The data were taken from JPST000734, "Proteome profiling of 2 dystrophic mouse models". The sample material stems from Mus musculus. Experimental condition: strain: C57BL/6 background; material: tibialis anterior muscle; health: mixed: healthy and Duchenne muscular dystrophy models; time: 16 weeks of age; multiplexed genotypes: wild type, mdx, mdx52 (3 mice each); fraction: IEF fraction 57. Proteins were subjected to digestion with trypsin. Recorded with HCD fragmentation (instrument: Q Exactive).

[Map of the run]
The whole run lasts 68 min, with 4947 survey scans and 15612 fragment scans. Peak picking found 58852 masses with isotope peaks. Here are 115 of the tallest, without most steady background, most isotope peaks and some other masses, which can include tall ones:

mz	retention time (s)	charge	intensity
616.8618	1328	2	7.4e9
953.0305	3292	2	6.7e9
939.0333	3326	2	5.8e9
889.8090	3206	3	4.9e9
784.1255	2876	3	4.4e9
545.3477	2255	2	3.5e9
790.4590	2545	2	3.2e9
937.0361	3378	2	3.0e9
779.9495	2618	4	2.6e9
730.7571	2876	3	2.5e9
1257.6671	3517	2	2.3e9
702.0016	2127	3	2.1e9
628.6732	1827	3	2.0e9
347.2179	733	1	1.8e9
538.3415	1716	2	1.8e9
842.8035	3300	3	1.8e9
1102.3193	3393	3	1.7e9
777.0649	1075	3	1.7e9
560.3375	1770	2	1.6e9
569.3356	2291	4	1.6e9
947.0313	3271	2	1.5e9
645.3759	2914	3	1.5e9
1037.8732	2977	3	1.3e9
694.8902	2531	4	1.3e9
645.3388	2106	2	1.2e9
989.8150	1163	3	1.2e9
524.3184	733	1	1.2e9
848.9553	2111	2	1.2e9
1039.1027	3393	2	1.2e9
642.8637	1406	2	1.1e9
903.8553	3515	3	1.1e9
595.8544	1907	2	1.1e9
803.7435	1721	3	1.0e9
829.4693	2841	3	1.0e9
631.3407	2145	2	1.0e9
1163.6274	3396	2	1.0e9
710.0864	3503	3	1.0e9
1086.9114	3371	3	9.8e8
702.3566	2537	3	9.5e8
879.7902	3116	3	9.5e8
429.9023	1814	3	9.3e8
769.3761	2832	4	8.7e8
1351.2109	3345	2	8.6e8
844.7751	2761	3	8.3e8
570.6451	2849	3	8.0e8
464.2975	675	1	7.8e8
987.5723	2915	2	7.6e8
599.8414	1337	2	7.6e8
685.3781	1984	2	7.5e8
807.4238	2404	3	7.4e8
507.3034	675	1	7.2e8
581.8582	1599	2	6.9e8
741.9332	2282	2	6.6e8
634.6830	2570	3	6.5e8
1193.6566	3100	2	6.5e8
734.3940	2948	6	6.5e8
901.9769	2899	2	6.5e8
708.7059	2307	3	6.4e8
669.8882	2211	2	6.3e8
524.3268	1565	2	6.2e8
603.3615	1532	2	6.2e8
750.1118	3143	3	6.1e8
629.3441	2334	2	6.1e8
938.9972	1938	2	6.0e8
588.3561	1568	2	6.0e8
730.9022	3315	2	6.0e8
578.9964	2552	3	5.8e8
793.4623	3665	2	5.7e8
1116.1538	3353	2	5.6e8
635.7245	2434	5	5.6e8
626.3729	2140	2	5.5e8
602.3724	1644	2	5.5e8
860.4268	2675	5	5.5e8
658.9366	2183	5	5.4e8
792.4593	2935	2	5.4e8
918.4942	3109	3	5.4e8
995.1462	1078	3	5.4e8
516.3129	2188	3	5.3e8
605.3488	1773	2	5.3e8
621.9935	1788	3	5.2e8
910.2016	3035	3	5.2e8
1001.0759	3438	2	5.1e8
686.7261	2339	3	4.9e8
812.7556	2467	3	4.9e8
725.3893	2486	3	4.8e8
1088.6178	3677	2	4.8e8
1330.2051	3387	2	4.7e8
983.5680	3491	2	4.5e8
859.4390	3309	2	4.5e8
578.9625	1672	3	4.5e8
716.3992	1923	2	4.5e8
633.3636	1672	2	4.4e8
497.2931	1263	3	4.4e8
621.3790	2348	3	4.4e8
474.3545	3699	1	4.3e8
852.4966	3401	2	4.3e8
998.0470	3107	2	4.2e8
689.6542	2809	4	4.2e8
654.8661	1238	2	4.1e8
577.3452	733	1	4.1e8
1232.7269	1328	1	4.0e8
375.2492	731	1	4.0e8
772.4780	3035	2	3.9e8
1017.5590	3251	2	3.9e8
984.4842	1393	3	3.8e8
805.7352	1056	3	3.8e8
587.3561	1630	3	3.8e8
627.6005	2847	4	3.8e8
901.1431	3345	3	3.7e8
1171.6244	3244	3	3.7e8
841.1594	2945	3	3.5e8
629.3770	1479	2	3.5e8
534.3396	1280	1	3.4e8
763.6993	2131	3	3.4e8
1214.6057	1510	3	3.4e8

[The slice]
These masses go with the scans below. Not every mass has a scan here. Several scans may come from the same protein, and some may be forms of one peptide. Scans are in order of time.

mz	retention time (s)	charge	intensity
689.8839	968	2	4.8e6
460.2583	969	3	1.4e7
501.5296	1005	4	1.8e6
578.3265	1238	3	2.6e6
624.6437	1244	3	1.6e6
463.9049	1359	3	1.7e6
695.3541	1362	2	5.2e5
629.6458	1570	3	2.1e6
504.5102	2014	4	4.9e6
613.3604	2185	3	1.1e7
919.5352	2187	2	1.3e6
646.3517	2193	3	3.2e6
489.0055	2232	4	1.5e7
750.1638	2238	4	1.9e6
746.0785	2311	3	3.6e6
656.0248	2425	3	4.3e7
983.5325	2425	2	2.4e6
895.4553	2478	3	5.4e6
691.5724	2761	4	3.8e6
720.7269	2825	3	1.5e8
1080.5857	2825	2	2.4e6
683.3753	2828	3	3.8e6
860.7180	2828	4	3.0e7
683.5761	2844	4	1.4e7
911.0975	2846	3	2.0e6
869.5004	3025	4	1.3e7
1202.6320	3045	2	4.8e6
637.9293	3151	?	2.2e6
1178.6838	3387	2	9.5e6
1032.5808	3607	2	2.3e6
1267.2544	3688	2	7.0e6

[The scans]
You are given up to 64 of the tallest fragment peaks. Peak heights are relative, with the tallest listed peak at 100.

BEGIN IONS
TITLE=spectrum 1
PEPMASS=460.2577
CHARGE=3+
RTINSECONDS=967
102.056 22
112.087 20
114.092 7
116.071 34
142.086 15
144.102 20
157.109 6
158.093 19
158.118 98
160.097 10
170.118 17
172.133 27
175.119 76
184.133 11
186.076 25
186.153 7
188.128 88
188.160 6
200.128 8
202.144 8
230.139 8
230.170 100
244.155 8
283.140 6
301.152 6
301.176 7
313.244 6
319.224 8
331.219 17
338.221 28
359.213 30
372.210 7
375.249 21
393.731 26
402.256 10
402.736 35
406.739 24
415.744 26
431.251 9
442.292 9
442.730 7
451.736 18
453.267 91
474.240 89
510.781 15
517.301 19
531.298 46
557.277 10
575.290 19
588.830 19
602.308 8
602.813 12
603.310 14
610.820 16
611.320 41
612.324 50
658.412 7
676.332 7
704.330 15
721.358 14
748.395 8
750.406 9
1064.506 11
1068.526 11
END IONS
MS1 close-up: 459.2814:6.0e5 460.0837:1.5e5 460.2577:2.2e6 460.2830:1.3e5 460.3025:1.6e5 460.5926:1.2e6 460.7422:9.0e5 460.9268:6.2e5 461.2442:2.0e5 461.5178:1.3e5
Top candidate: [+229.1629]-EDTEK[+229.1629]E[+14.0157]R
Estimated probability: 0.90
Ions assigned: E immonium 102.056 | R-NH3 immonium 112.087 | y1-H2O 157.109 | y1-NH3 158.093 | y1 175.119 | intact tag 230.170 | y2-NH3 301.152 | a1 331.219 | y3(2+) 338.221 | b1 359.213 | y5(2+) 453.267 | b2 474.240 | y6(2+) 510.781 | b5(2+) 531.298 | b3-H2O 557.277 | b3 575.290 | y3-NH3 658.412 | a4 676.332 | b4 704.330

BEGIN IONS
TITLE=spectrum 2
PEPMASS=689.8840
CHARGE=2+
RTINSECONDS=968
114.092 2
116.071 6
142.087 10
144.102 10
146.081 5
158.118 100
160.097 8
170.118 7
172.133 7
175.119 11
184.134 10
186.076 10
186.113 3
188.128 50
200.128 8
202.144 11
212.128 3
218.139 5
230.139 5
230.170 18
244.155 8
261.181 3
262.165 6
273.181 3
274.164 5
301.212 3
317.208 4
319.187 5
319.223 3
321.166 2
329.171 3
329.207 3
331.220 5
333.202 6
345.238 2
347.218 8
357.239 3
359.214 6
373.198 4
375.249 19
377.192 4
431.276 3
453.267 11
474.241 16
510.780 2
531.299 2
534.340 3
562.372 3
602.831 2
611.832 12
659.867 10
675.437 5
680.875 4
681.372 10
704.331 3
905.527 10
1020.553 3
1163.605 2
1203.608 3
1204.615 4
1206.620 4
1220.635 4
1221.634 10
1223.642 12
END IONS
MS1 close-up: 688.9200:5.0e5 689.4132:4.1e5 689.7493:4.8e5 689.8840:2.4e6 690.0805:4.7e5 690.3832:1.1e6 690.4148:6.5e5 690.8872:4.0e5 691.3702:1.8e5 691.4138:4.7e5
The same neutral mass as scan 1, at another charge and at about the same time. The peaks in common include that scan's b1, b2, b4, b5(2+), y1, y5(2+) and y6(2+).
Top candidate: [+229.1629]-EDTEK[+229.1629]E[+14.0157]R
Estimated probability: 0.90
Ions assigned: y1 175.119 | intact tag 230.170 | a1 331.220 | b1 359.214 | y5(2+) 453.267 | b2 474.241 | y6(2+) 510.780 | b5(2+) 531.299 | b6(2+) 602.831 | y3 675.437 | parent-H2O(2+) 680.875 | parent-NH3(2+) 681.372 | b4 704.331 | y5 905.527 | y6 1020.553

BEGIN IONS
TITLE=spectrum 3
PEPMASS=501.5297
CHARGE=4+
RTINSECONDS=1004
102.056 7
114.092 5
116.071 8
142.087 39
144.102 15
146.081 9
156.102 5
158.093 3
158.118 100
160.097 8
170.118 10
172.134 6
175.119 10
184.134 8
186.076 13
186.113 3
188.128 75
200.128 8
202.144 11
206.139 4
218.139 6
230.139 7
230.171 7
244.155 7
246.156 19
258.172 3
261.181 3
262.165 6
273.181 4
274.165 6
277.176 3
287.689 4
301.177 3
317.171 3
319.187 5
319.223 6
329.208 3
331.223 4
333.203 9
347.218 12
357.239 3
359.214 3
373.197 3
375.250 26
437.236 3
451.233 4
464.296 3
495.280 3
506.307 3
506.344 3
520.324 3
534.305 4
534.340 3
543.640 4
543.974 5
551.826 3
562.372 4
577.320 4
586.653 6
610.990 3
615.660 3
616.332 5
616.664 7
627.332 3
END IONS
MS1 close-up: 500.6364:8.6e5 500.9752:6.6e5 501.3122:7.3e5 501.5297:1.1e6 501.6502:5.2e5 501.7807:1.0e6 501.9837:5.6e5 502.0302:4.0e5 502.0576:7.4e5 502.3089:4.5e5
Top candidate: [+229.1629]-EREQELQK[+229.1629]EEAR
Estimated probability: 0.90
Ions assigned: E immonium 102.056 | y1-NH3 158.093 | y1 175.119 | intact tag 230.171 | y2 246.156 | a1 331.223 | b1 359.214 | b5(2+) 451.233 | y6(2+) 495.280 | b9(3+) 543.640 | b9(3+) iso1 543.974 | y7(2+) 551.826 | b10(3+) 586.653 | b3-NH3 627.332

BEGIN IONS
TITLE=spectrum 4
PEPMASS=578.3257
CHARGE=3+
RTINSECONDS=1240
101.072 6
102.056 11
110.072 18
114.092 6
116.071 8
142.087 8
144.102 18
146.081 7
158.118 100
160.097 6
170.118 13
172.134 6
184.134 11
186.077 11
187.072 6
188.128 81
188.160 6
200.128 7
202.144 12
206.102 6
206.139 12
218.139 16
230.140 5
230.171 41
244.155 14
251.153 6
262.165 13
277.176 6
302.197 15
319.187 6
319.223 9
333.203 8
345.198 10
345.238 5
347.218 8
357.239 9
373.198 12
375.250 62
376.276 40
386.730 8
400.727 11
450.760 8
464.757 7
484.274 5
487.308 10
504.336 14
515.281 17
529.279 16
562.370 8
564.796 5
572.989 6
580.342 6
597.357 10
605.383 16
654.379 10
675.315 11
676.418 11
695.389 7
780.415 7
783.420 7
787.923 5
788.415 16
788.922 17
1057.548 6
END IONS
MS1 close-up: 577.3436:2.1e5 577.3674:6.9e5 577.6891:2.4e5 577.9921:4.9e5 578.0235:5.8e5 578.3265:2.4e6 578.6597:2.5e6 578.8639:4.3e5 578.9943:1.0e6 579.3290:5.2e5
Top candidate: [+229.1629]-DRLGEQEATQK[+229.1629]
Estimated probability: 0.99
Ions assigned: Q immonium 101.072 | E immonium 102.056 | intact tag 230.171 | y2-NH3(2+) 244.155 | b2(2+) 251.153 | b1 345.198 | y1 376.276 | b5(2+) 400.727 | b6(2+) 464.757 | b2-NH3 484.274 | y2-NH3 487.308 | y2 504.336 | b7(2+) 529.279 | b8(2+) 564.796 | b3-NH3 597.357 | y3 605.383 | b4-NH3 654.379 | y4 676.418 | b5-NH3 783.420 | b7 1057.548

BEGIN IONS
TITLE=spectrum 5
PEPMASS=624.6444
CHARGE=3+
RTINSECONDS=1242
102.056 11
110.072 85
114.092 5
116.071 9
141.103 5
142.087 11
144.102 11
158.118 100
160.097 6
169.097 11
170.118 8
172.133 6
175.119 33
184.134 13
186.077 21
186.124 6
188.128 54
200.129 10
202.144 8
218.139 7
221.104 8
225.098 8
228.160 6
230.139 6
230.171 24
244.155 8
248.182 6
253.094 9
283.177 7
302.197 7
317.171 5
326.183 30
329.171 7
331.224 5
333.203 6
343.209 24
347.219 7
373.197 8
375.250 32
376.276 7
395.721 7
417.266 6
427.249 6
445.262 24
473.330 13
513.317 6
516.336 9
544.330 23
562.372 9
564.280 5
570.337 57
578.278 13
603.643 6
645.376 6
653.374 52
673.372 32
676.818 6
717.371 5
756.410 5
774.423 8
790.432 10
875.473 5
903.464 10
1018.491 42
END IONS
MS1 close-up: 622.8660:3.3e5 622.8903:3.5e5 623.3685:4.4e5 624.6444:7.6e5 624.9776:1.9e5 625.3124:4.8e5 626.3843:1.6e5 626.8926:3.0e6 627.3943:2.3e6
Top candidate: [+229.1629]-GGTVETEDHM[+15.9949]GGIPAR
Estimated probability: 0.99
Ions assigned: E immonium 102.056 | H immonium 110.072 | PA-CO internal 141.103 | PA internal 169.097 | y1 175.119 | DH-CO internal 225.098 | intact tag 230.171 | DH internal 253.094 | y3-NH3 326.183 | y3 343.209 | a3 417.266 | b3-H2O 427.249 | b3 445.262 | y5 513.317 | a4 516.336 | b4 544.330 | y6 570.337 | b9(2+) 578.278 | a5 645.376 | y7-CH4SO 653.374 | b5 673.372 | y7 717.371 | b6-H2O 756.410 | b6 774.423 | y8-CH4SO 790.432 | a7 875.473 | b7 903.464 | b8 1018.491

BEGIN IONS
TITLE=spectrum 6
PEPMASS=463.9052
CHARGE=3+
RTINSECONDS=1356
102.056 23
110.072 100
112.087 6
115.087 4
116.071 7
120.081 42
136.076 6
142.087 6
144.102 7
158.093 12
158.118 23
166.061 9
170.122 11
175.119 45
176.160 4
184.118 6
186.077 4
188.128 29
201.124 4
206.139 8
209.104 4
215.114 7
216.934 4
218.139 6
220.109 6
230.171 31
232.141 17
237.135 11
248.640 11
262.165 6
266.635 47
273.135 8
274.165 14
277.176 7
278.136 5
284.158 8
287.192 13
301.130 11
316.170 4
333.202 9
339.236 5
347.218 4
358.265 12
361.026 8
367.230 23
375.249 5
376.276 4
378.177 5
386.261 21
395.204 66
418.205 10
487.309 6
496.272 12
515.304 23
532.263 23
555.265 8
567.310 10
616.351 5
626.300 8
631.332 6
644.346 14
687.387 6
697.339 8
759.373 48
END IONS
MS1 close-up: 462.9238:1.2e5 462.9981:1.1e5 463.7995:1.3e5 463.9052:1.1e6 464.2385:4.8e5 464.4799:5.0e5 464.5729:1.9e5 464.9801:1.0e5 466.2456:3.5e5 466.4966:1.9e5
Top candidate: [+229.1629]-GVEEDVHYGR
Estimated probability: 0.99
Ions assigned: E immonium 102.056 | H immonium 110.072 | R-NH3 immonium 112.087 | Y immonium 136.076 | y1-NH3 158.093 | y1 175.119 | y2-NH3 215.114 | intact tag 230.171 | y2 232.141 | VH internal 237.135 | y4(2+) 266.635 | HY-CO internal 273.135 | b1 287.192 | HY internal 301.130 | y5(2+) 316.170 | a2 358.265 | y3-NH3 378.177 | b2 386.261 | y3 395.204 | a3 487.309 | b3 515.304 | y4 532.263 | a4 616.351 | y5 631.332 | b4 644.346 | b5 759.373

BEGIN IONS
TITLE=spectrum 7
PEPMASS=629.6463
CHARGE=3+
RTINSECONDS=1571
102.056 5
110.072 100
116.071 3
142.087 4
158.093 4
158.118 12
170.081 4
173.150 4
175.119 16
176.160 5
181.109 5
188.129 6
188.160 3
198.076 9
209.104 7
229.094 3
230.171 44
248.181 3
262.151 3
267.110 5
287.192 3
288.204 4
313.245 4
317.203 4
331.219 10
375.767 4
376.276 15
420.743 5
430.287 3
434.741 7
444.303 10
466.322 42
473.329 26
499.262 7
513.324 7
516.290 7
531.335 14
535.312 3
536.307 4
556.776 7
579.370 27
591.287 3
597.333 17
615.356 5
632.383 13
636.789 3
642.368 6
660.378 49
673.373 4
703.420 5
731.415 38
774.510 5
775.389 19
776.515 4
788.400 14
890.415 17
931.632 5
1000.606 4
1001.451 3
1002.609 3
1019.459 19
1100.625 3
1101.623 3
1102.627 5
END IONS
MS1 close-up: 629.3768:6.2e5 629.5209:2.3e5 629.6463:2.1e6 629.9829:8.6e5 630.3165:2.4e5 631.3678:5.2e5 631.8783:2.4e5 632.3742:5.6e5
Top candidate: [+229.1629]-TLSEAHEDC[+57.0215]VNNIR
Estimated probability: 0.99
Ions assigned: E immonium 102.056 | H immonium 110.072 | y1-NH3 158.093 | y1 175.119 | AH-CO internal 181.109 | AH internal 209.104 | NN internal 229.094 | intact tag 230.171 | HE internal 267.110 | y2 288.204 | b1 331.219 | b6(2+) 434.741 | b2 444.303 | b7(2+) 499.262 | b3-H2O 513.324 | y4 516.290 | b3 531.335 | b8(2+) 556.776 | y5 615.356 | a4 632.383 | b9(2+) 636.789 | b4-H2O 642.368 | b4 660.378 | a5 703.420 | b5 731.415 | y6 775.389 | y7 890.415 | y8-H2O 1001.451 | y8 1019.459

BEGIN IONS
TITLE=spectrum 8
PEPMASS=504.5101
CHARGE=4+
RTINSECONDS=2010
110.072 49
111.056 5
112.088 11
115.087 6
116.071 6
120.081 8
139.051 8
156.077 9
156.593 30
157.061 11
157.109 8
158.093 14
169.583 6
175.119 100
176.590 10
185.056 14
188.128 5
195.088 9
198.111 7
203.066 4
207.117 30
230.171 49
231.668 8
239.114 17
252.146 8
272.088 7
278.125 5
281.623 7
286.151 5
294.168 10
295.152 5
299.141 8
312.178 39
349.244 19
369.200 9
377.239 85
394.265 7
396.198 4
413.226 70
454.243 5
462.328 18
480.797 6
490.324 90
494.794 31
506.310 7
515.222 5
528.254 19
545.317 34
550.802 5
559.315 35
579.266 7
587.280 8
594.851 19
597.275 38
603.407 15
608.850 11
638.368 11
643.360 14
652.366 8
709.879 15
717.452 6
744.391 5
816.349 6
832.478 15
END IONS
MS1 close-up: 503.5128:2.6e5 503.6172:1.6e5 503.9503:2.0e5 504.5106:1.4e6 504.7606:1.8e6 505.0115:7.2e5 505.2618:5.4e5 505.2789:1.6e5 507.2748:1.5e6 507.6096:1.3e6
Top candidate: [+229.1629]-FIINDREVSDS[-18.0106]DTHR
Estimated probability: 0.80
Alternatives: [+229.1629]-FIINDREVSDSD[-18.0106]THR (confidence 0.10)
Too few site-determining ions to place the modification firmly.
Ions assigned (best match): H immonium 110.072 | R-NH3 immonium 112.088 | F immonium 120.081 | y2(2+) 156.593 | DS[-18.0106]-CO internal 157.061 | y1-H2O 157.109 | y1-NH3 158.093 | y1 175.119 | DS[-18.0106] internal 185.056 | y3-H2O(2+) 198.111 | SD internal 203.066 | y3(2+) 207.117 | intact tag 230.171 | TH internal 239.114 | SDS[-18.0106] internal 272.088 | RE internal 286.151 | y2-H2O 294.168 | y2-NH3 295.152 | y5(2+) 299.141 | y2 312.178 | a1 349.244 | b1 377.239 | y3-NH3 396.198 | y3 413.226 | a2 462.328 | b2 490.324 | b6(2+) 494.794 | NDRE internal 515.222 | y4 528.254 | b7-NH3(2+) 550.802 | b7(2+) 559.315 | y5-H2O 579.266 | y5 597.275 | b3 603.407 | b8(2+) 608.850 | b9-H2O(2+) 643.360 | b9(2+) 652.366 | b10(2+) 709.879 | b4 717.452 | b11(2+) 744.391 | b5 832.478

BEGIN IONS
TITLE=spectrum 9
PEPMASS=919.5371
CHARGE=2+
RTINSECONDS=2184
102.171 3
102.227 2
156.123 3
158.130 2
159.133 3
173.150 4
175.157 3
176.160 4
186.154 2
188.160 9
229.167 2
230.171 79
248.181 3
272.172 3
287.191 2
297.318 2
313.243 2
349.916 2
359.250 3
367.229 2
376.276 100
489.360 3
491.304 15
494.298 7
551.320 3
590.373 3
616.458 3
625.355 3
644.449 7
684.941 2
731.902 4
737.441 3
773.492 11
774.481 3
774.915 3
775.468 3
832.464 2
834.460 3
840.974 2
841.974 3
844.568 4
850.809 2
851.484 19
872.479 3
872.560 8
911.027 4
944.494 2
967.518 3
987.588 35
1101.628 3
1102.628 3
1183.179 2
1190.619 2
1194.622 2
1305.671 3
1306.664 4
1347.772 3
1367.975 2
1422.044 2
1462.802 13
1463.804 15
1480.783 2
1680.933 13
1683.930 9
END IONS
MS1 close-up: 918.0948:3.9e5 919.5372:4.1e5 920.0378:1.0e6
Top candidate: [+229.1629]-GK[+229.1629]EVDNFVDK[+229.1629]
Estimated probability: 0.99
Ions assigned: intact tag 230.171 | b1 287.191 | y1-NH3 359.250 | y1 376.276 | y2 491.304 | b5(2+) 494.298 | b6(2+) 551.320 | y3 590.373 | a2 616.458 | b2 644.449 | b9(2+) 731.902 | y4 737.441 | b3 773.492 | y5-NH3 834.460 | a4 844.568 | y5 851.484 | b4 872.560 | parent-NH3(2+) 911.027 | b5 987.588 | b6 1101.628 | b6 iso1 1102.628 | y8 1194.622 | b8 1347.772 | b9 1462.802 | b9 iso1 1463.804

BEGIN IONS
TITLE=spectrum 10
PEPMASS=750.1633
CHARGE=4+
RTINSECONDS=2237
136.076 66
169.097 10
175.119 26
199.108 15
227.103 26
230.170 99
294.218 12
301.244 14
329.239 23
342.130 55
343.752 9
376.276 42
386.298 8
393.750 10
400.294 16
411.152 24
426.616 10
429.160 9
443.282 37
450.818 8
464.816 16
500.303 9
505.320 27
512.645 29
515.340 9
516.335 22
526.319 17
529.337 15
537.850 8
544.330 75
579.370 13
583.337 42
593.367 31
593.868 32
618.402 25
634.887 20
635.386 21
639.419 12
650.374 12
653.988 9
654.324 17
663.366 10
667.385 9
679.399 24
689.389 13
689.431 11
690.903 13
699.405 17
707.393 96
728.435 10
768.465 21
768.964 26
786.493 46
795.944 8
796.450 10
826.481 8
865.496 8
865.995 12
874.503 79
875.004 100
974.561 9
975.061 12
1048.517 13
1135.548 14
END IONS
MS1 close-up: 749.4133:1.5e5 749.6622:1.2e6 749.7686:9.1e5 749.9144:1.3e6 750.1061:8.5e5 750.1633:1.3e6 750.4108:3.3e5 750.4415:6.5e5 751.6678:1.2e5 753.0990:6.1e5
Top candidate: [+229.1629]-VNTYPEDSLPDEEK[+229.1629]SSTIK[+229.1629]R selected as M+2
Estimated probability: 0.99
Ions assigned: Y immonium 136.076 | y1 175.119 | PE-CO internal 199.108 | PE internal 227.103 | intact tag 230.170 | a1 301.244 | b1 329.239 | PED internal 342.130 | y7(3+) 426.616 | PEDS internal 429.160 | b2 443.282 | y9(3+) 512.645 | a3 516.335 | b3-H2O 526.319 | b3 544.330 | y11(3+) 583.337 | y7(2+) 639.419 | a4 679.399 | b4-H2O 689.389 | b4 707.393 | y9(2+) 768.465 | y9(2+) iso1 768.964 | y11-H2O(2+) 865.496 | y11-NH3(2+) 865.995 | y11(2+) 874.503 | y11(2+) iso1 875.004 | y13(2+) 974.561 | y13(2+) iso1 975.061 | b7 1048.517 | b8 1135.548

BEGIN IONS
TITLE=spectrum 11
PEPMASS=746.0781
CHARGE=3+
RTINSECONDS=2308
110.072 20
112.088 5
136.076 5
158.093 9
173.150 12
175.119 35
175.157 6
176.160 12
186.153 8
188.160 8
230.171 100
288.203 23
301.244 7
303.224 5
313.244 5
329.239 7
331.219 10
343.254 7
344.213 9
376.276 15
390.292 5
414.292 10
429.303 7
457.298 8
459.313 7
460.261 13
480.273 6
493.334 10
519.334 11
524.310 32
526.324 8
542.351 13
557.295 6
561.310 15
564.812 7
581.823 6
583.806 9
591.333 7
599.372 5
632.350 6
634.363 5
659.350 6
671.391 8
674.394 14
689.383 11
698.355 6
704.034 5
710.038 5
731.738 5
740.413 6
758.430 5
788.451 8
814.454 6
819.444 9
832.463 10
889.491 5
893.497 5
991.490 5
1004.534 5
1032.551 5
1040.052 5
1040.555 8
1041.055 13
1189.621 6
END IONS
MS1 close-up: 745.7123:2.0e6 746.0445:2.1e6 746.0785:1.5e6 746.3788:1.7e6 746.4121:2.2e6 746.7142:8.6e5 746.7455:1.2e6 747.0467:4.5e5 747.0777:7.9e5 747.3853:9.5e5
Top candidate: [+229.1629]-TETLASLEDTK[+229.1629]QTNAR
Estimated probability: 0.99
Ions assigned: R-NH3 immonium 112.088 | y1-NH3 158.093 | y1 175.119 | intact tag 230.171 | a1 303.224 | b1 331.219 | b2 460.261 | y7(2+) 524.310 | b3 561.310 | y8(2+) 581.823 | b4 674.394 | b6-H2O 814.454 | b6 832.463 | b9 1189.621

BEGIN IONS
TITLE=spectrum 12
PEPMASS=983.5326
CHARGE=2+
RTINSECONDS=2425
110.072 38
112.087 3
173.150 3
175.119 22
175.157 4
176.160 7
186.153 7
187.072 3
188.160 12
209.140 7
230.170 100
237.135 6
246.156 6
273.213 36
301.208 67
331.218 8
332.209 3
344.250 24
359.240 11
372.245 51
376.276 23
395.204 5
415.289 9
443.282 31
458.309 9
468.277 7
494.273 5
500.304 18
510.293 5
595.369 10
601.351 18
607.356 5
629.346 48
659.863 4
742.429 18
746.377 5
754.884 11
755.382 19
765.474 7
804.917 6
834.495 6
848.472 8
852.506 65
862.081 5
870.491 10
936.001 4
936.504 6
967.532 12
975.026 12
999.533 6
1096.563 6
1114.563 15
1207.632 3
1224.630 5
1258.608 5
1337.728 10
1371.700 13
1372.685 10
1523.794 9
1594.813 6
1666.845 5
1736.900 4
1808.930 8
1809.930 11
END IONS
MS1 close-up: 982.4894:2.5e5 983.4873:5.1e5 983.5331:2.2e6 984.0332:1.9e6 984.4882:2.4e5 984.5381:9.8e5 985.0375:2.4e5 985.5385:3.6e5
Top candidate: [+229.1629]-AAAGELQEDSGLHVLAR
Estimated probability: 0.99
Ions assigned: H immonium 110.072 | R-NH3 immonium 112.087 | y1 175.119 | GE internal 187.072 | HV-CO internal 209.140 | intact tag 230.170 | HV internal 237.135 | y2 246.156 | a1 273.213 | b1 301.208 | a2 344.250 | y3 359.240 | b2 372.245 | SGLH internal 395.204 | a3 415.289 | b3 443.282 | y4 458.309 | b4 500.304 | y5 595.369 | a5 601.351 | b5 629.346 | b6 742.429 | b13(2+) 754.884 | b13(2+) iso1 755.382 | y7 765.474 | y8-H2O 834.495 | y8 852.506 | b7 870.491 | y9 967.532 | parent-NH3(2+) 975.026 | b8 999.533 | b9 1114.563 | y11 1224.630 | b11 1258.608 | y12 1337.728 | b12 1371.700 | y14 1523.794 | y15 1594.813

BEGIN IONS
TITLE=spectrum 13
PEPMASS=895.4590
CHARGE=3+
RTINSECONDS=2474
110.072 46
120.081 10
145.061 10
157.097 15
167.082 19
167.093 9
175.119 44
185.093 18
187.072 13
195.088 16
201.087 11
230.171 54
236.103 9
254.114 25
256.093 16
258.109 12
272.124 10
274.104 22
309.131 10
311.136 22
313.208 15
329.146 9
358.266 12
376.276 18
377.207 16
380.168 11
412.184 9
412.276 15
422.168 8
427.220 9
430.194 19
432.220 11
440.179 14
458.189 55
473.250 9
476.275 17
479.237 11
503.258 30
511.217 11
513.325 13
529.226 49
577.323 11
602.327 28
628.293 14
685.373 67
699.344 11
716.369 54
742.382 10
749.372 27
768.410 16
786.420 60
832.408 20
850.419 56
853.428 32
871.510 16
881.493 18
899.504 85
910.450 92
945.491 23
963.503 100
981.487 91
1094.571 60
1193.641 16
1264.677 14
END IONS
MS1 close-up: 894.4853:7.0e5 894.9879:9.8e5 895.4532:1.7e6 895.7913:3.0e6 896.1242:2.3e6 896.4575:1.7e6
Top candidate: [+229.1629]-M[+15.9949]VTGDTLPSSGEAVLAGHNVAQER
Estimated probability: 0.99
Ions assigned: H immonium 110.072 | SG internal 145.061 | PS-CO internal 157.097 | PS-H2O internal 167.082 | GH-CO internal 167.093 | y1 175.119 | PS internal 185.093 | GE internal 187.072 | GH internal 195.088 | EA internal 201.087 | intact tag 230.171 | PSS-H2O internal 254.114 | TGD-H2O internal 256.093 | QE internal 258.109 | PSS internal 272.124 | TGD internal 274.104 | GHN internal 309.131 | AQE-H2O internal 311.136 | AQE internal 329.146 | b1 377.207 | AGHN internal 380.168 | b2-CH4SO 412.276 | y7(2+) 427.220 | y3 432.220 | PSSGE internal 458.189 | b2 476.275 | y4 503.258 | b3-CH4SO 513.325 | PSSGEA internal 529.226 | b3 577.323 | y5 602.327 | b5-CH4SO 685.373 | y6-NH3 699.344 | y6 716.369 | b5 749.372 | b6-CH4SO 786.420 | b6-H2O 832.408 | b6 850.419 | y7 853.428 | b7-CH4SO 899.504 | y8 910.450 | b7-H2O 945.491 | b7 963.503 | y9 981.487 | y10 1094.571 | y11 1193.641 | y12 1264.677

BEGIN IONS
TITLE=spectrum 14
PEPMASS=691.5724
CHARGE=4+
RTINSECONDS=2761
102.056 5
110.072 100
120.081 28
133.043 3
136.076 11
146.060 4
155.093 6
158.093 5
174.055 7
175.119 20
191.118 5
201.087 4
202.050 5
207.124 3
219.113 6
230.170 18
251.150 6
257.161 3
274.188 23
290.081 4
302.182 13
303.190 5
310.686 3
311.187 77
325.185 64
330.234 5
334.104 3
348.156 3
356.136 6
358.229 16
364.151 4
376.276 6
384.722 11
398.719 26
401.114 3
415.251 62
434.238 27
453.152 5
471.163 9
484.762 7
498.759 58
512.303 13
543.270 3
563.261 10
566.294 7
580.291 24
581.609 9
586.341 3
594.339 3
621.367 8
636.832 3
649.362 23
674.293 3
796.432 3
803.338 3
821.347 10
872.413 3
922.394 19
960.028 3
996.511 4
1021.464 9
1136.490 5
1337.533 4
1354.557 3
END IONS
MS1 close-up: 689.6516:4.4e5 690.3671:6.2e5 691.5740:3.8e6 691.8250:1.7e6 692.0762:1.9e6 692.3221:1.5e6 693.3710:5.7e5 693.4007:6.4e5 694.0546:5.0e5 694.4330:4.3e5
Top candidate: [+229.1629]-QGPHFAEYLHW[+31.9898]DVTEEC[+57.0215]EVR
Estimated probability: 0.90
Ions assigned: E immonium 102.056 | H immonium 110.072 | F immonium 120.081 | C(cam) immonium 133.043 | Y immonium 136.076 | y1-NH3 158.093 | y1 175.119 | FA-CO internal 191.118 | AE internal 201.087 | FA internal 219.113 | intact tag 230.170 | LH internal 251.150 | y2-NH3 257.161 | y2 274.188 | EC[+57.0215] internal 290.081 | b4(2+) 325.185 | a1 330.234 | W[+31.9898]D internal 334.104 | FAE internal 348.156 | HW[+31.9898] internal 356.136 | b1 358.229 | AEY internal 364.151 | b5(2+) 398.719 | b2 415.251 | b6(2+) 434.238 | HW[+31.9898]D internal 471.163 | b7(2+) 498.759 | b3 512.303 | b11(3+) 543.270 | y4 563.261 | b8(2+) 580.291 | b12(3+) 581.609 | a4 621.367 | b9(2+) 636.832 | b4 649.362 | y5-H2O 674.293 | b5 796.432 | y6-H2O 803.338 | y6 821.347 | y7 922.394 | b7 996.511 | y8 1021.464 | y9 1136.490 | y10-NH3 1337.533 | y10 1354.557

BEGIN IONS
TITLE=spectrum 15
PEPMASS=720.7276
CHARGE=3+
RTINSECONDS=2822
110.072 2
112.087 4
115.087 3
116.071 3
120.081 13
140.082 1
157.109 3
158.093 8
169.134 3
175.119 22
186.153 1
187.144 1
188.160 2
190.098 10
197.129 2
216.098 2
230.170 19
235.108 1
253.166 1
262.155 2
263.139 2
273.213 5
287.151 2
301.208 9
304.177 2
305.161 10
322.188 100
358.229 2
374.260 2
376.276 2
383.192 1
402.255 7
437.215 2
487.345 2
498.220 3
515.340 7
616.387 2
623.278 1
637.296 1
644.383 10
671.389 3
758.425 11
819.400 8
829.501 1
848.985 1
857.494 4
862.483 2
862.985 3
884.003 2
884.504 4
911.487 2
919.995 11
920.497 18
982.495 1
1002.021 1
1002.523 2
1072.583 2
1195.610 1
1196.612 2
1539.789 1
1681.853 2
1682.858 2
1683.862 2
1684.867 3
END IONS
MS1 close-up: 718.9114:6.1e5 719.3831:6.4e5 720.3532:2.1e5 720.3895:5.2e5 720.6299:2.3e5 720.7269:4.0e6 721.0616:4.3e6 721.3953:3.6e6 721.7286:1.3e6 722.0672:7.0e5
Top candidate: [+229.1629]-ATLENVTNLRPVGEDFR
Estimated probability: 0.99
Ions assigned: R-NH3 immonium 112.087 | F immonium 120.081 | y1-H2O 157.109 | y1-NH3 158.093 | PV-CO internal 169.134 | y1 175.119 | PV internal 197.129 | TN internal 216.098 | intact tag 230.170 | a1 273.213 | b1 301.208 | y2-H2O 304.177 | y2-NH3 305.161 | y2 322.188 | a2 374.260 | PVGE internal 383.192 | b2 402.255 | y3 437.215 | a3 487.345 | PVGED internal 498.220 | b3 515.340 | a4 616.387 | y5 623.278 | b4 644.383 | b10(2+) 671.389 | b5 758.425 | y7 819.400 | a6 829.501 | b6 857.494 | b14(2+) 862.483 | b14(2+) iso1 862.985 | b15-NH3(2+) 911.487 | b15(2+) 919.995 | b15(2+) iso1 920.497 | b8 1072.583

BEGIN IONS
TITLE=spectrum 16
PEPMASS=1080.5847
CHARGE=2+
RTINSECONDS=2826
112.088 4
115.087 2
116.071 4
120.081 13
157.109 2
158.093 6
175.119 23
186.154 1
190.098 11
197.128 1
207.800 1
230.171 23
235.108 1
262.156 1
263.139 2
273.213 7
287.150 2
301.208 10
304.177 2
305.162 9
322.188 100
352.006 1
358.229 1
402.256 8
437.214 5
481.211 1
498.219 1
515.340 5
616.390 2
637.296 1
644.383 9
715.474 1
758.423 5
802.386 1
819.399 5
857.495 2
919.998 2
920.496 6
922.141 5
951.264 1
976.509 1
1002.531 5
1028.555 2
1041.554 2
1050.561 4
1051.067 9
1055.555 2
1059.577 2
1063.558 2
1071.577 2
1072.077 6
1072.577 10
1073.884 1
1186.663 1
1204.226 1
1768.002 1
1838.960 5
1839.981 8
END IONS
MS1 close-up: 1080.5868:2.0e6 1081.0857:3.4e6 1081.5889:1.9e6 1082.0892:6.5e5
Same neutral mass as scan 15, in a different charge state and at about the same time. The peaks in common include that scan's b5, b6, b8, b15(2+), y1, y2, y3 and y7.
Top candidate: [+229.1629]-ATLENVTNLRPVGEDFR
Estimated probability: 0.99
Ions assigned: R-NH3 immonium 112.088 | F immonium 120.081 | y1-H2O 157.109 | y1-NH3 158.093 | y1 175.119 | PV internal 197.128 | intact tag 230.171 | a1 273.213 | b1 301.208 | y2-H2O 304.177 | y2-NH3 305.162 | y2 322.188 | b2 402.256 | y3 437.214 | PVGED internal 498.219 | b3 515.340 | a4 616.390 | b4 644.383 | b5 758.423 | y7 819.399 | b6 857.495 | b15(2+) 919.998 | b8-NH3 1055.555 | parent-H2O(2+) 1071.577 | parent-NH3(2+) 1072.077 | b8 1072.577

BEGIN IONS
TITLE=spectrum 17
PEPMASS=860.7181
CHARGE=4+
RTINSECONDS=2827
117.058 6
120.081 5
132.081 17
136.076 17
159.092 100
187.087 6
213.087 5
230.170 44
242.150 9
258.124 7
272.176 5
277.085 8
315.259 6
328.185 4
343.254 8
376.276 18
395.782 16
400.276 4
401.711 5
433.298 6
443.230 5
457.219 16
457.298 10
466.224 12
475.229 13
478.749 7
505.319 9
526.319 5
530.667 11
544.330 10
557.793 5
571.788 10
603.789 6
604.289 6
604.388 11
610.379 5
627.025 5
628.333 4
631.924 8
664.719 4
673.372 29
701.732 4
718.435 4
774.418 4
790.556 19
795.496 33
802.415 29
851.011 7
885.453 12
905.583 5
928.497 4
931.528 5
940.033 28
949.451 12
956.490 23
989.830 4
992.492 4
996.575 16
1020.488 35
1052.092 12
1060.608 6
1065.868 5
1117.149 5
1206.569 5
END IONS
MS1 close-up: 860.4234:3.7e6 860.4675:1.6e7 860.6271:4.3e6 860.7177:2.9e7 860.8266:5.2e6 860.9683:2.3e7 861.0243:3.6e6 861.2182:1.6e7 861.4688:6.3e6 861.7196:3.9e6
Top candidate: [+229.1629]-IGGSEEM[+15.9949]AWLQIC[+57.0215]EPTEK[+229.1629]DK[+229.1629]GK[+229.1629] selected as M+1
Estimated probability: 0.99
Ions assigned: W immonium 159.092 | intact tag 230.170 | LQ internal 242.150 | AW internal 258.124 | EM[+15.9949] internal 277.085 | a1 315.259 | b1 343.254 | y1 376.276 | y3(2+) 395.782 | b2 400.276 | y2 433.298 | b3 457.298 | b4-H2O 526.319 | y8(3+) 530.667 | b4 544.330 | y10(3+) 627.025 | y5(2+) 631.924 | y11(3+) 664.719 | b5 673.372 | a6 774.418 | y3 790.556 | y8(2+) 795.496 | b6 802.415 | y9-H2O(2+) 851.011 | b7-CH4SO 885.453 | y4 905.583 | y10-NH3(2+) 931.528 | y10(2+) 940.033 | b7 949.451 | b8-CH4SO 956.490 | a8 992.492 | y11(2+) 996.575 | b8 1020.488 | y12-NH3(2+) 1052.092 | y12(2+) 1060.608 | y13(2+) 1117.149 | b9 1206.569

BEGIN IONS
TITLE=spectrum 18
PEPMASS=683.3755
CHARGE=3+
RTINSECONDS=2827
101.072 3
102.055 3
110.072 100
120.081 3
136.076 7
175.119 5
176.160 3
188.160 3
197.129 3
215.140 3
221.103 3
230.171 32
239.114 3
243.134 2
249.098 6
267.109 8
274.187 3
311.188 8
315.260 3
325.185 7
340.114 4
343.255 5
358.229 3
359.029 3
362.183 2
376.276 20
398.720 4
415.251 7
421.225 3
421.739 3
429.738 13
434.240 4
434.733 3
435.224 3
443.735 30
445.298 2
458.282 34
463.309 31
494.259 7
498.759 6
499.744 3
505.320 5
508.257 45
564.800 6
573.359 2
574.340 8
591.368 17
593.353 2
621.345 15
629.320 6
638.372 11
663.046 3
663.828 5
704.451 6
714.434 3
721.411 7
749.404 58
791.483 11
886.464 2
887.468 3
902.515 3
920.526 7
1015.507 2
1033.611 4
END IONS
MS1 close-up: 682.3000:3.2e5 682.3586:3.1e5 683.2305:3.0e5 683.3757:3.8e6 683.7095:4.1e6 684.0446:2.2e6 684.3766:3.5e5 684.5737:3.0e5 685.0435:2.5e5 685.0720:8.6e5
Top candidate: [+229.1629]-LDYQHEIESLQSK[+229.1629]
Estimated probability: 0.99
Ions assigned: Q immonium 101.072 | E immonium 102.055 | H immonium 110.072 | Y immonium 136.076 | EI-CO internal 215.140 | intact tag 230.171 | HE-CO internal 239.114 | EI internal 243.134 | HE-H2O internal 249.098 | HE internal 267.109 | a1 315.260 | b1 343.255 | y1 376.276 | b5-H2O(2+) 434.733 | b5-NH3(2+) 435.224 | b5(2+) 443.735 | y2-H2O 445.298 | b2 458.282 | y2 463.309 | b6-NH3(2+) 499.744 | b6(2+) 508.257 | b7(2+) 564.800 | y3-H2O 573.359 | y3-NH3 574.340 | y3 591.368 | a3 593.353 | b3 621.345 | b8(2+) 629.320 | b9-H2O(2+) 663.828 | y4 704.451 | a4 721.411 | b4 749.404 | y5 791.483 | b5 886.464 | y6-H2O 902.515 | y6 920.526 | b6 1015.507 | y7 1033.611

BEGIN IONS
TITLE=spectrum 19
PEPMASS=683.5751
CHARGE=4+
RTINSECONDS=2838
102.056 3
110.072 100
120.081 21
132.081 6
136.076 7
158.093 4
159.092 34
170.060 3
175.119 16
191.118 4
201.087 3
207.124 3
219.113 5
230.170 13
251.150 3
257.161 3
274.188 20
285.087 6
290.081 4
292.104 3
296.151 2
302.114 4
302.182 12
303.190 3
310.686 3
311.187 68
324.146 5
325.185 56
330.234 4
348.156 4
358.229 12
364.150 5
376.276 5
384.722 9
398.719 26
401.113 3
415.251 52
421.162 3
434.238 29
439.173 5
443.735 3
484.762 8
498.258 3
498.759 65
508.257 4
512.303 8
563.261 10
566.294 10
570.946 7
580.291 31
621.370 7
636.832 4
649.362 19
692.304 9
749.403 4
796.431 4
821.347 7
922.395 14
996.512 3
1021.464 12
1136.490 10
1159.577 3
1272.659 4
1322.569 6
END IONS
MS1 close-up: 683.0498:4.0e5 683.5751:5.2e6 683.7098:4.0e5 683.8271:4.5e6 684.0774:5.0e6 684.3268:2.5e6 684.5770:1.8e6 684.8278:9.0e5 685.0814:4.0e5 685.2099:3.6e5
Relative to scan 14, this peptide measures about 31.99 Da lighter. Recurring here: that scan's b9(2+), y1, y2, y4, y6, y7, y8 and y9. Shifted by that mass, divided by the ion's charge: scan 14's b12(3+) to 570.946, y10 to 1322.569.
Top candidate: [+229.1629]-QGPHFAEYLHWDVTEEC[+57.0215]EVR
Estimated probability: 0.99
Ions assigned: E immonium 102.056 | H immonium 110.072 | F immonium 120.081 | Y immonium 136.076 | y1-NH3 158.093 | W immonium 159.092 | y1 175.119 | FA-CO internal 191.118 | AE internal 201.087 | FA internal 219.113 | intact tag 230.170 | LH internal 251.150 | y2-NH3 257.161 | y2 274.188 | EC[+57.0215] internal 290.081 | HW-CO internal 296.151 | WD internal 302.114 | HW internal 324.146 | b4(2+) 325.185 | a1 330.234 | FAE internal 348.156 | b1 358.229 | AEY internal 364.150 | b5(2+) 398.719 | b2 415.251 | b6(2+) 434.238 | HWD internal 439.173 | b7(2+) 498.759 | b3 512.303 | y4 563.261 | b12(3+) 570.946 | b8(2+) 580.291 | a4 621.370 | b9(2+) 636.832 | b4 649.362 | y5 692.304 | b5 796.431 | y6 821.347 | y7 922.395 | b7 996.512 | y8 1021.464 | y9 1136.490 | b8 1159.577 | b9 1272.659 | y10 1322.569

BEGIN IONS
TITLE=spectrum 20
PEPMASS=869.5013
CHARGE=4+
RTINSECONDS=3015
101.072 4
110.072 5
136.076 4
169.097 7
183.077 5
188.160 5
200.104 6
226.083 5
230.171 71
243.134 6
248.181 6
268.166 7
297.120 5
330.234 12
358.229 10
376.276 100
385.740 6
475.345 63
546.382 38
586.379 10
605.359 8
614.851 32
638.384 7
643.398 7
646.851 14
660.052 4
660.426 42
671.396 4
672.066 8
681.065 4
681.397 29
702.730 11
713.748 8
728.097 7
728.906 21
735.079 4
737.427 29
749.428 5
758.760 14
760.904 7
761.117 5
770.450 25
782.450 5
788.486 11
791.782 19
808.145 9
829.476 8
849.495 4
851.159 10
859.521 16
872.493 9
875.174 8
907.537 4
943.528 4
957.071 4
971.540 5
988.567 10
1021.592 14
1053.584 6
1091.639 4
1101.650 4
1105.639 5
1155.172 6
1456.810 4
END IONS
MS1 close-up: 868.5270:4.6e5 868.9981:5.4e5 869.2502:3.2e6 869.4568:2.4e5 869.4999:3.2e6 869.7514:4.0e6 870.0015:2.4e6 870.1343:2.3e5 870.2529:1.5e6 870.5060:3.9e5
Top candidate: [+229.1629]-QM[+15.9949]SVK[+229.1629]EDLDK[+229.1629]VEPAVIEAQNAVK[+229.1629] selected as M+1
Estimated probability: 0.99
Ions assigned: Q immonium 101.072 | PA internal 169.097 | AQ internal 200.104 | intact tag 230.171 | IE internal 243.134 | PAV internal 268.166 | a1 330.234 | b1 358.229 | y1 376.276 | y2 475.345 | y3 546.382 | VK[+229.1629]E internal 586.379 | y4-NH3 643.398 | b7(2+) 646.851 | y4 660.426 | b12(3+) 702.730 | y16(3+) 728.097 | b13(3+) 735.079 | y12(2+) 749.428 | b14(3+) 758.760 | b9(2+) 760.904 | y5 788.486 | b15(3+) 791.782 | b16(3+) 829.476 | y6 859.521 | b17(3+) 872.493 | y7-NH3 971.540 | y7 988.567 | b12(2+) 1053.584 | y16(2+) 1091.639 | y8 1101.650 | b9-CH4SO 1456.810

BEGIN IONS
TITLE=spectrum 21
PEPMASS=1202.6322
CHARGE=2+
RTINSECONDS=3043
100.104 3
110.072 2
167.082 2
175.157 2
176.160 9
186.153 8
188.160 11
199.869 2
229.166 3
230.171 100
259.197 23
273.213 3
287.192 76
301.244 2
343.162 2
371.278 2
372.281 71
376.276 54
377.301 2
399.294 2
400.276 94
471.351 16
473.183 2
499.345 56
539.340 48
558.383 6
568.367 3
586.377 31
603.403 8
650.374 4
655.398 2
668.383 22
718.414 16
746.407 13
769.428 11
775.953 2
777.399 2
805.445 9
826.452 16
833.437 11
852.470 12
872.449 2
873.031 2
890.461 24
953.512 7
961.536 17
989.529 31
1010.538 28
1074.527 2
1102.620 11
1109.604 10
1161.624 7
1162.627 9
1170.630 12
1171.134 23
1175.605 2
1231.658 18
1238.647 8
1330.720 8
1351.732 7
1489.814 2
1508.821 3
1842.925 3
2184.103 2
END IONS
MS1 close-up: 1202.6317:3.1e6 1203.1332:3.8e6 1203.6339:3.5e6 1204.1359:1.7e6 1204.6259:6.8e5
Top candidate: [+229.1629]-GIVSC[+57.0215]SGVLEVGTM[+15.9949]TEYK[+229.1629]
Estimated probability: 0.99
Ions assigned: intact tag 230.171 | a1 259.197 | b1 287.192 | a2 372.281 | y1 376.276 | b2 400.276 | a3 471.351 | b3 499.345 | y2 539.340 | a4 558.383 | b4-H2O 568.367 | b4 586.377 | y3-H2O 650.374 | y3 668.383 | a5 718.414 | b5 746.407 | y4 769.428 | a6 805.445 | b6 833.437 | y5-CH4SO 852.470 | b7-H2O 872.449 | b7 890.461 | y6-CH4SO 953.512 | a8 961.536 | b8 989.529 | y7-CH4SO 1010.538 | y7 1074.527 | b9 1102.620 | y8-CH4SO 1109.604 | parent-CH4SO(2+) 1170.630 | parent-CH4SO(2+) iso1 1171.134 | b10 1231.658 | y9-CH4SO 1238.647 | b11 1330.720 | y10-CH4SO 1351.732

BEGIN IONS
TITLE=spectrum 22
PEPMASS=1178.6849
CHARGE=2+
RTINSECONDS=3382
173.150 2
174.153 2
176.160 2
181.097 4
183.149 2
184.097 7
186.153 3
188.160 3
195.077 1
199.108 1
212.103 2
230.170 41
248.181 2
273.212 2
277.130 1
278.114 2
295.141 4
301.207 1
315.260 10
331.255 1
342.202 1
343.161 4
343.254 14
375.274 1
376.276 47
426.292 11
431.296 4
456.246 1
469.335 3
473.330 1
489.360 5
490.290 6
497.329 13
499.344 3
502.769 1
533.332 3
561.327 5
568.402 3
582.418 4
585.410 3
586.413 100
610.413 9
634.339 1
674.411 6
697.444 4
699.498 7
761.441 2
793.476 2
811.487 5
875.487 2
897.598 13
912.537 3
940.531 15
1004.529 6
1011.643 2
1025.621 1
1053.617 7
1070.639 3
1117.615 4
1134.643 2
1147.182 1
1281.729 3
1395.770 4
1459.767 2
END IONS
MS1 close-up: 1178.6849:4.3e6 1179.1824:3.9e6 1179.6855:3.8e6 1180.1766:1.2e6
Top candidate: [+229.1629]-LM[+15.9949]ALSNEIK[+100.0160]NPTIPLK[+229.1629]
Estimated probability: 0.90
Ions assigned: PT-H2O internal 181.097 | PT internal 199.108 | NP internal 212.103 | intact tag 230.170 | a1 315.260 | IK[+100.0160] internal 342.202 | K[+100.0160]N internal 343.161 | b1 343.254 | y1 376.276 | b2-CH4SO 426.292 | IK[+100.0160]N internal 456.246 | y2 489.360 | b2 490.290 | b3-CH4SO 497.329 | a3 533.332 | b3 561.327 | y3-H2O 568.402 | y3 586.413 | b4-CH4SO 610.413 | b4 674.411 | b5-CH4SO 697.444 | y4 699.498 | b5 761.441 | b6-CH4SO 811.487 | b6 875.487 | y6 897.598 | b7-CH4SO 940.531 | b7 1004.529 | y7 1011.643 | b8-CH4SO 1053.617 | b8 1117.615 | b9-CH4SO 1281.729 | b10-CH4SO 1395.770 | b10 1459.767

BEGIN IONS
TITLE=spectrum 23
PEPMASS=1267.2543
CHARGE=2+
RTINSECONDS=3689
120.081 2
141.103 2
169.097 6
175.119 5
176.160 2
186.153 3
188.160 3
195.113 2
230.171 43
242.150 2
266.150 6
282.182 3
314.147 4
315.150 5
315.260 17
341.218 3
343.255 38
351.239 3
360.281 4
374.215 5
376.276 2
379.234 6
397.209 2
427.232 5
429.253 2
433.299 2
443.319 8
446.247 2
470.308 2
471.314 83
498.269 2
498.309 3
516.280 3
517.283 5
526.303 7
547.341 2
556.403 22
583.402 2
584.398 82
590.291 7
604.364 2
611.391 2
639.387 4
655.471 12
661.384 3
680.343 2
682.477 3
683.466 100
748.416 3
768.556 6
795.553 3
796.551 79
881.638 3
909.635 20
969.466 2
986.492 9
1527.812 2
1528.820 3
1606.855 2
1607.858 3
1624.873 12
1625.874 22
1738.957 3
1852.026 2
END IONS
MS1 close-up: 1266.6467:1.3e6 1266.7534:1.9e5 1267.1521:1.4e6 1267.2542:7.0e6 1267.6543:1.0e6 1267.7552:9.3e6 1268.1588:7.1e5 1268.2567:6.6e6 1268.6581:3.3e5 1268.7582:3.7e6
Top candidate: [+229.1629]-LQLVLLPPALFIPAVESEAQR
Estimated probability: 0.99
Ions assigned: F immonium 120.081 | PA-CO internal 141.103 | PA internal 169.097 | y1 175.119 | PP internal 195.113 | intact tag 230.171 | QL internal 242.150 | PPA internal 266.150 | PAL internal 282.182 | a1 315.260 | QLV internal 341.218 | b1 343.255 | y3 374.215 | LPPA internal 379.234 | PAVE internal 397.209 | PALF internal 429.253 | a2 443.319 | b2 471.314 | PPALF internal 526.303 | a3 556.403 | b3 584.398 | y5 590.291 | PPALFI internal 639.387 | a4 655.471 | b4 683.466 | a5 768.556 | b5 796.551 | a6 881.638 | b6 909.635 | y9-NH3 969.466 | y9 986.492 | y14 1527.812 | y14 iso1 1528.820 | y15-H2O 1606.855 | y15-NH3 1607.858 | y15 1624.873 | y15 iso1 1625.874

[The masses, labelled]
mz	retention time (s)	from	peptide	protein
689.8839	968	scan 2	[+229.1629]-EDTEK[+229.1629]E[+14.0157]R	Tnni2 (or a close relative)
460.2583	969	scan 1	[+229.1629]-EDTEK[+229.1629]E[+14.0157]R	Tnni2 (or a close relative)
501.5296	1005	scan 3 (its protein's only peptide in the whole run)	[+229.1629]-EREQELQK[+229.1629]EEAR	Spta1 (rests on one peptide)
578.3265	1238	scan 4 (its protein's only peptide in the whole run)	[+229.1629]-DRLGEQEATQK[+229.1629]	Ahnak2 (rests on one peptide)
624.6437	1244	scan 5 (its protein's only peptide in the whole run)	[+229.1629]-GGTVETEDHM[+15.9949]GGIPAR	Pip5k1a (rests on one peptide)
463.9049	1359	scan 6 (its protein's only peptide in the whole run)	[+229.1629]-GVEEDVHYGR	Itpkb (rests on one peptide)
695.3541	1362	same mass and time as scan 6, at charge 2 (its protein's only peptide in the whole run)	[+229.1629]-GVEEDVHYGR	Itpkb (rests on one peptide)
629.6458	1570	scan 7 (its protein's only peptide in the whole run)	[+229.1629]-TLSEAHEDC[+57.0215]VNNIR	Dcaf10 (rests on one peptide)
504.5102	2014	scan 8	[+229.1629]-FIINDREVSDS[-18.0106]DTHR (site uncertain)	Myom2
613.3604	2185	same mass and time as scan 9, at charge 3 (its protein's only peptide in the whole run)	[+229.1629]-GK[+229.1629]EVDNFVDK[+229.1629]	Arcn1 (rests on one peptide)
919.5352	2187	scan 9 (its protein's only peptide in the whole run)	[+229.1629]-GK[+229.1629]EVDNFVDK[+229.1629]	Arcn1 (rests on one peptide)
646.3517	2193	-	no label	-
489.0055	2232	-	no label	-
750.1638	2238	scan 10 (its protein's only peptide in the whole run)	[+229.1629]-VNTYPEDSLPDEEK[+229.1629]SSTIK[+229.1629]R selected as M+2	Map4k5 (rests on one peptide)
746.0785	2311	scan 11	[+229.1629]-TETLASLEDTK[+229.1629]QTNAR	Clip1
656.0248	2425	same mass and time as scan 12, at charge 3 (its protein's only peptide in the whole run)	[+229.1629]-AAAGELQEDSGLHVLAR	Efhd2 (rests on one peptide)
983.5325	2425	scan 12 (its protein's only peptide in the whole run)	[+229.1629]-AAAGELQEDSGLHVLAR	Efhd2 (rests on one peptide)
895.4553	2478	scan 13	[+229.1629]-M[+15.9949]VTGDTLPSSGEAVLAGHNVAQER	Abca7
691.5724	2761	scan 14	[+229.1629]-QGPHFAEYLHW[+31.9898]DVTEEC[+57.0215]EVR	Myom2
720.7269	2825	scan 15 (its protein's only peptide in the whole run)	[+229.1629]-ATLENVTNLRPVGEDFR	Czib (rests on one peptide)
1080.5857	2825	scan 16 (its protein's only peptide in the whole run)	[+229.1629]-ATLENVTNLRPVGEDFR	Czib (rests on one peptide)
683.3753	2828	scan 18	[+229.1629]-LDYQHEIESLQSK[+229.1629]	Clip1
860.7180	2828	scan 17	[+229.1629]-IGGSEEM[+15.9949]AWLQIC[+57.0215]EPTEK[+229.1629]DK[+229.1629]GK[+229.1629] selected as M+1	Myom2
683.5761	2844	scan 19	[+229.1629]-QGPHFAEYLHWDVTEEC[+57.0215]EVR	Myom2
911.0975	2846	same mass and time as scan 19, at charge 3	[+229.1629]-QGPHFAEYLHWDVTEEC[+57.0215]EVR	Myom2
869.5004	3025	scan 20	[+229.1629]-QM[+15.9949]SVK[+229.1629]EDLDK[+229.1629]VEPAVIEAQNAVK[+229.1629] selected as M+1	Dync1h1
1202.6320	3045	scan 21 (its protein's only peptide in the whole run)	[+229.1629]-GIVSC[+57.0215]SGVLEVGTM[+15.9949]TEYK[+229.1629]	Alpk3 (rests on one peptide)
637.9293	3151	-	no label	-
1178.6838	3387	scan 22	[+229.1629]-LM[+15.9949]ALSNEIK[+100.0160]NPTIPLK[+229.1629]	Myom2
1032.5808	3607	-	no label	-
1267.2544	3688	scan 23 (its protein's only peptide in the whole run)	[+229.1629]-LQLVLLPPALFIPAVESEAQR	Dpp9 (rests on one peptide)

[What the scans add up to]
- Scans 8, 14, 17, 19 and 22: 4 peptides of Myomesin 2 (Myom2, Q14BI5). These scans cover residues 1004-1019, 1049-1063, 1128-1147 and 1279-1300 of its 1463 residues.
- Scans 11 and 18: 2 peptides of CAP-Gly domain-containing linker protein 1 (Clip1, Q922J3). These scans cover residues 621-633 and 1056-1071 of its 1391 residues.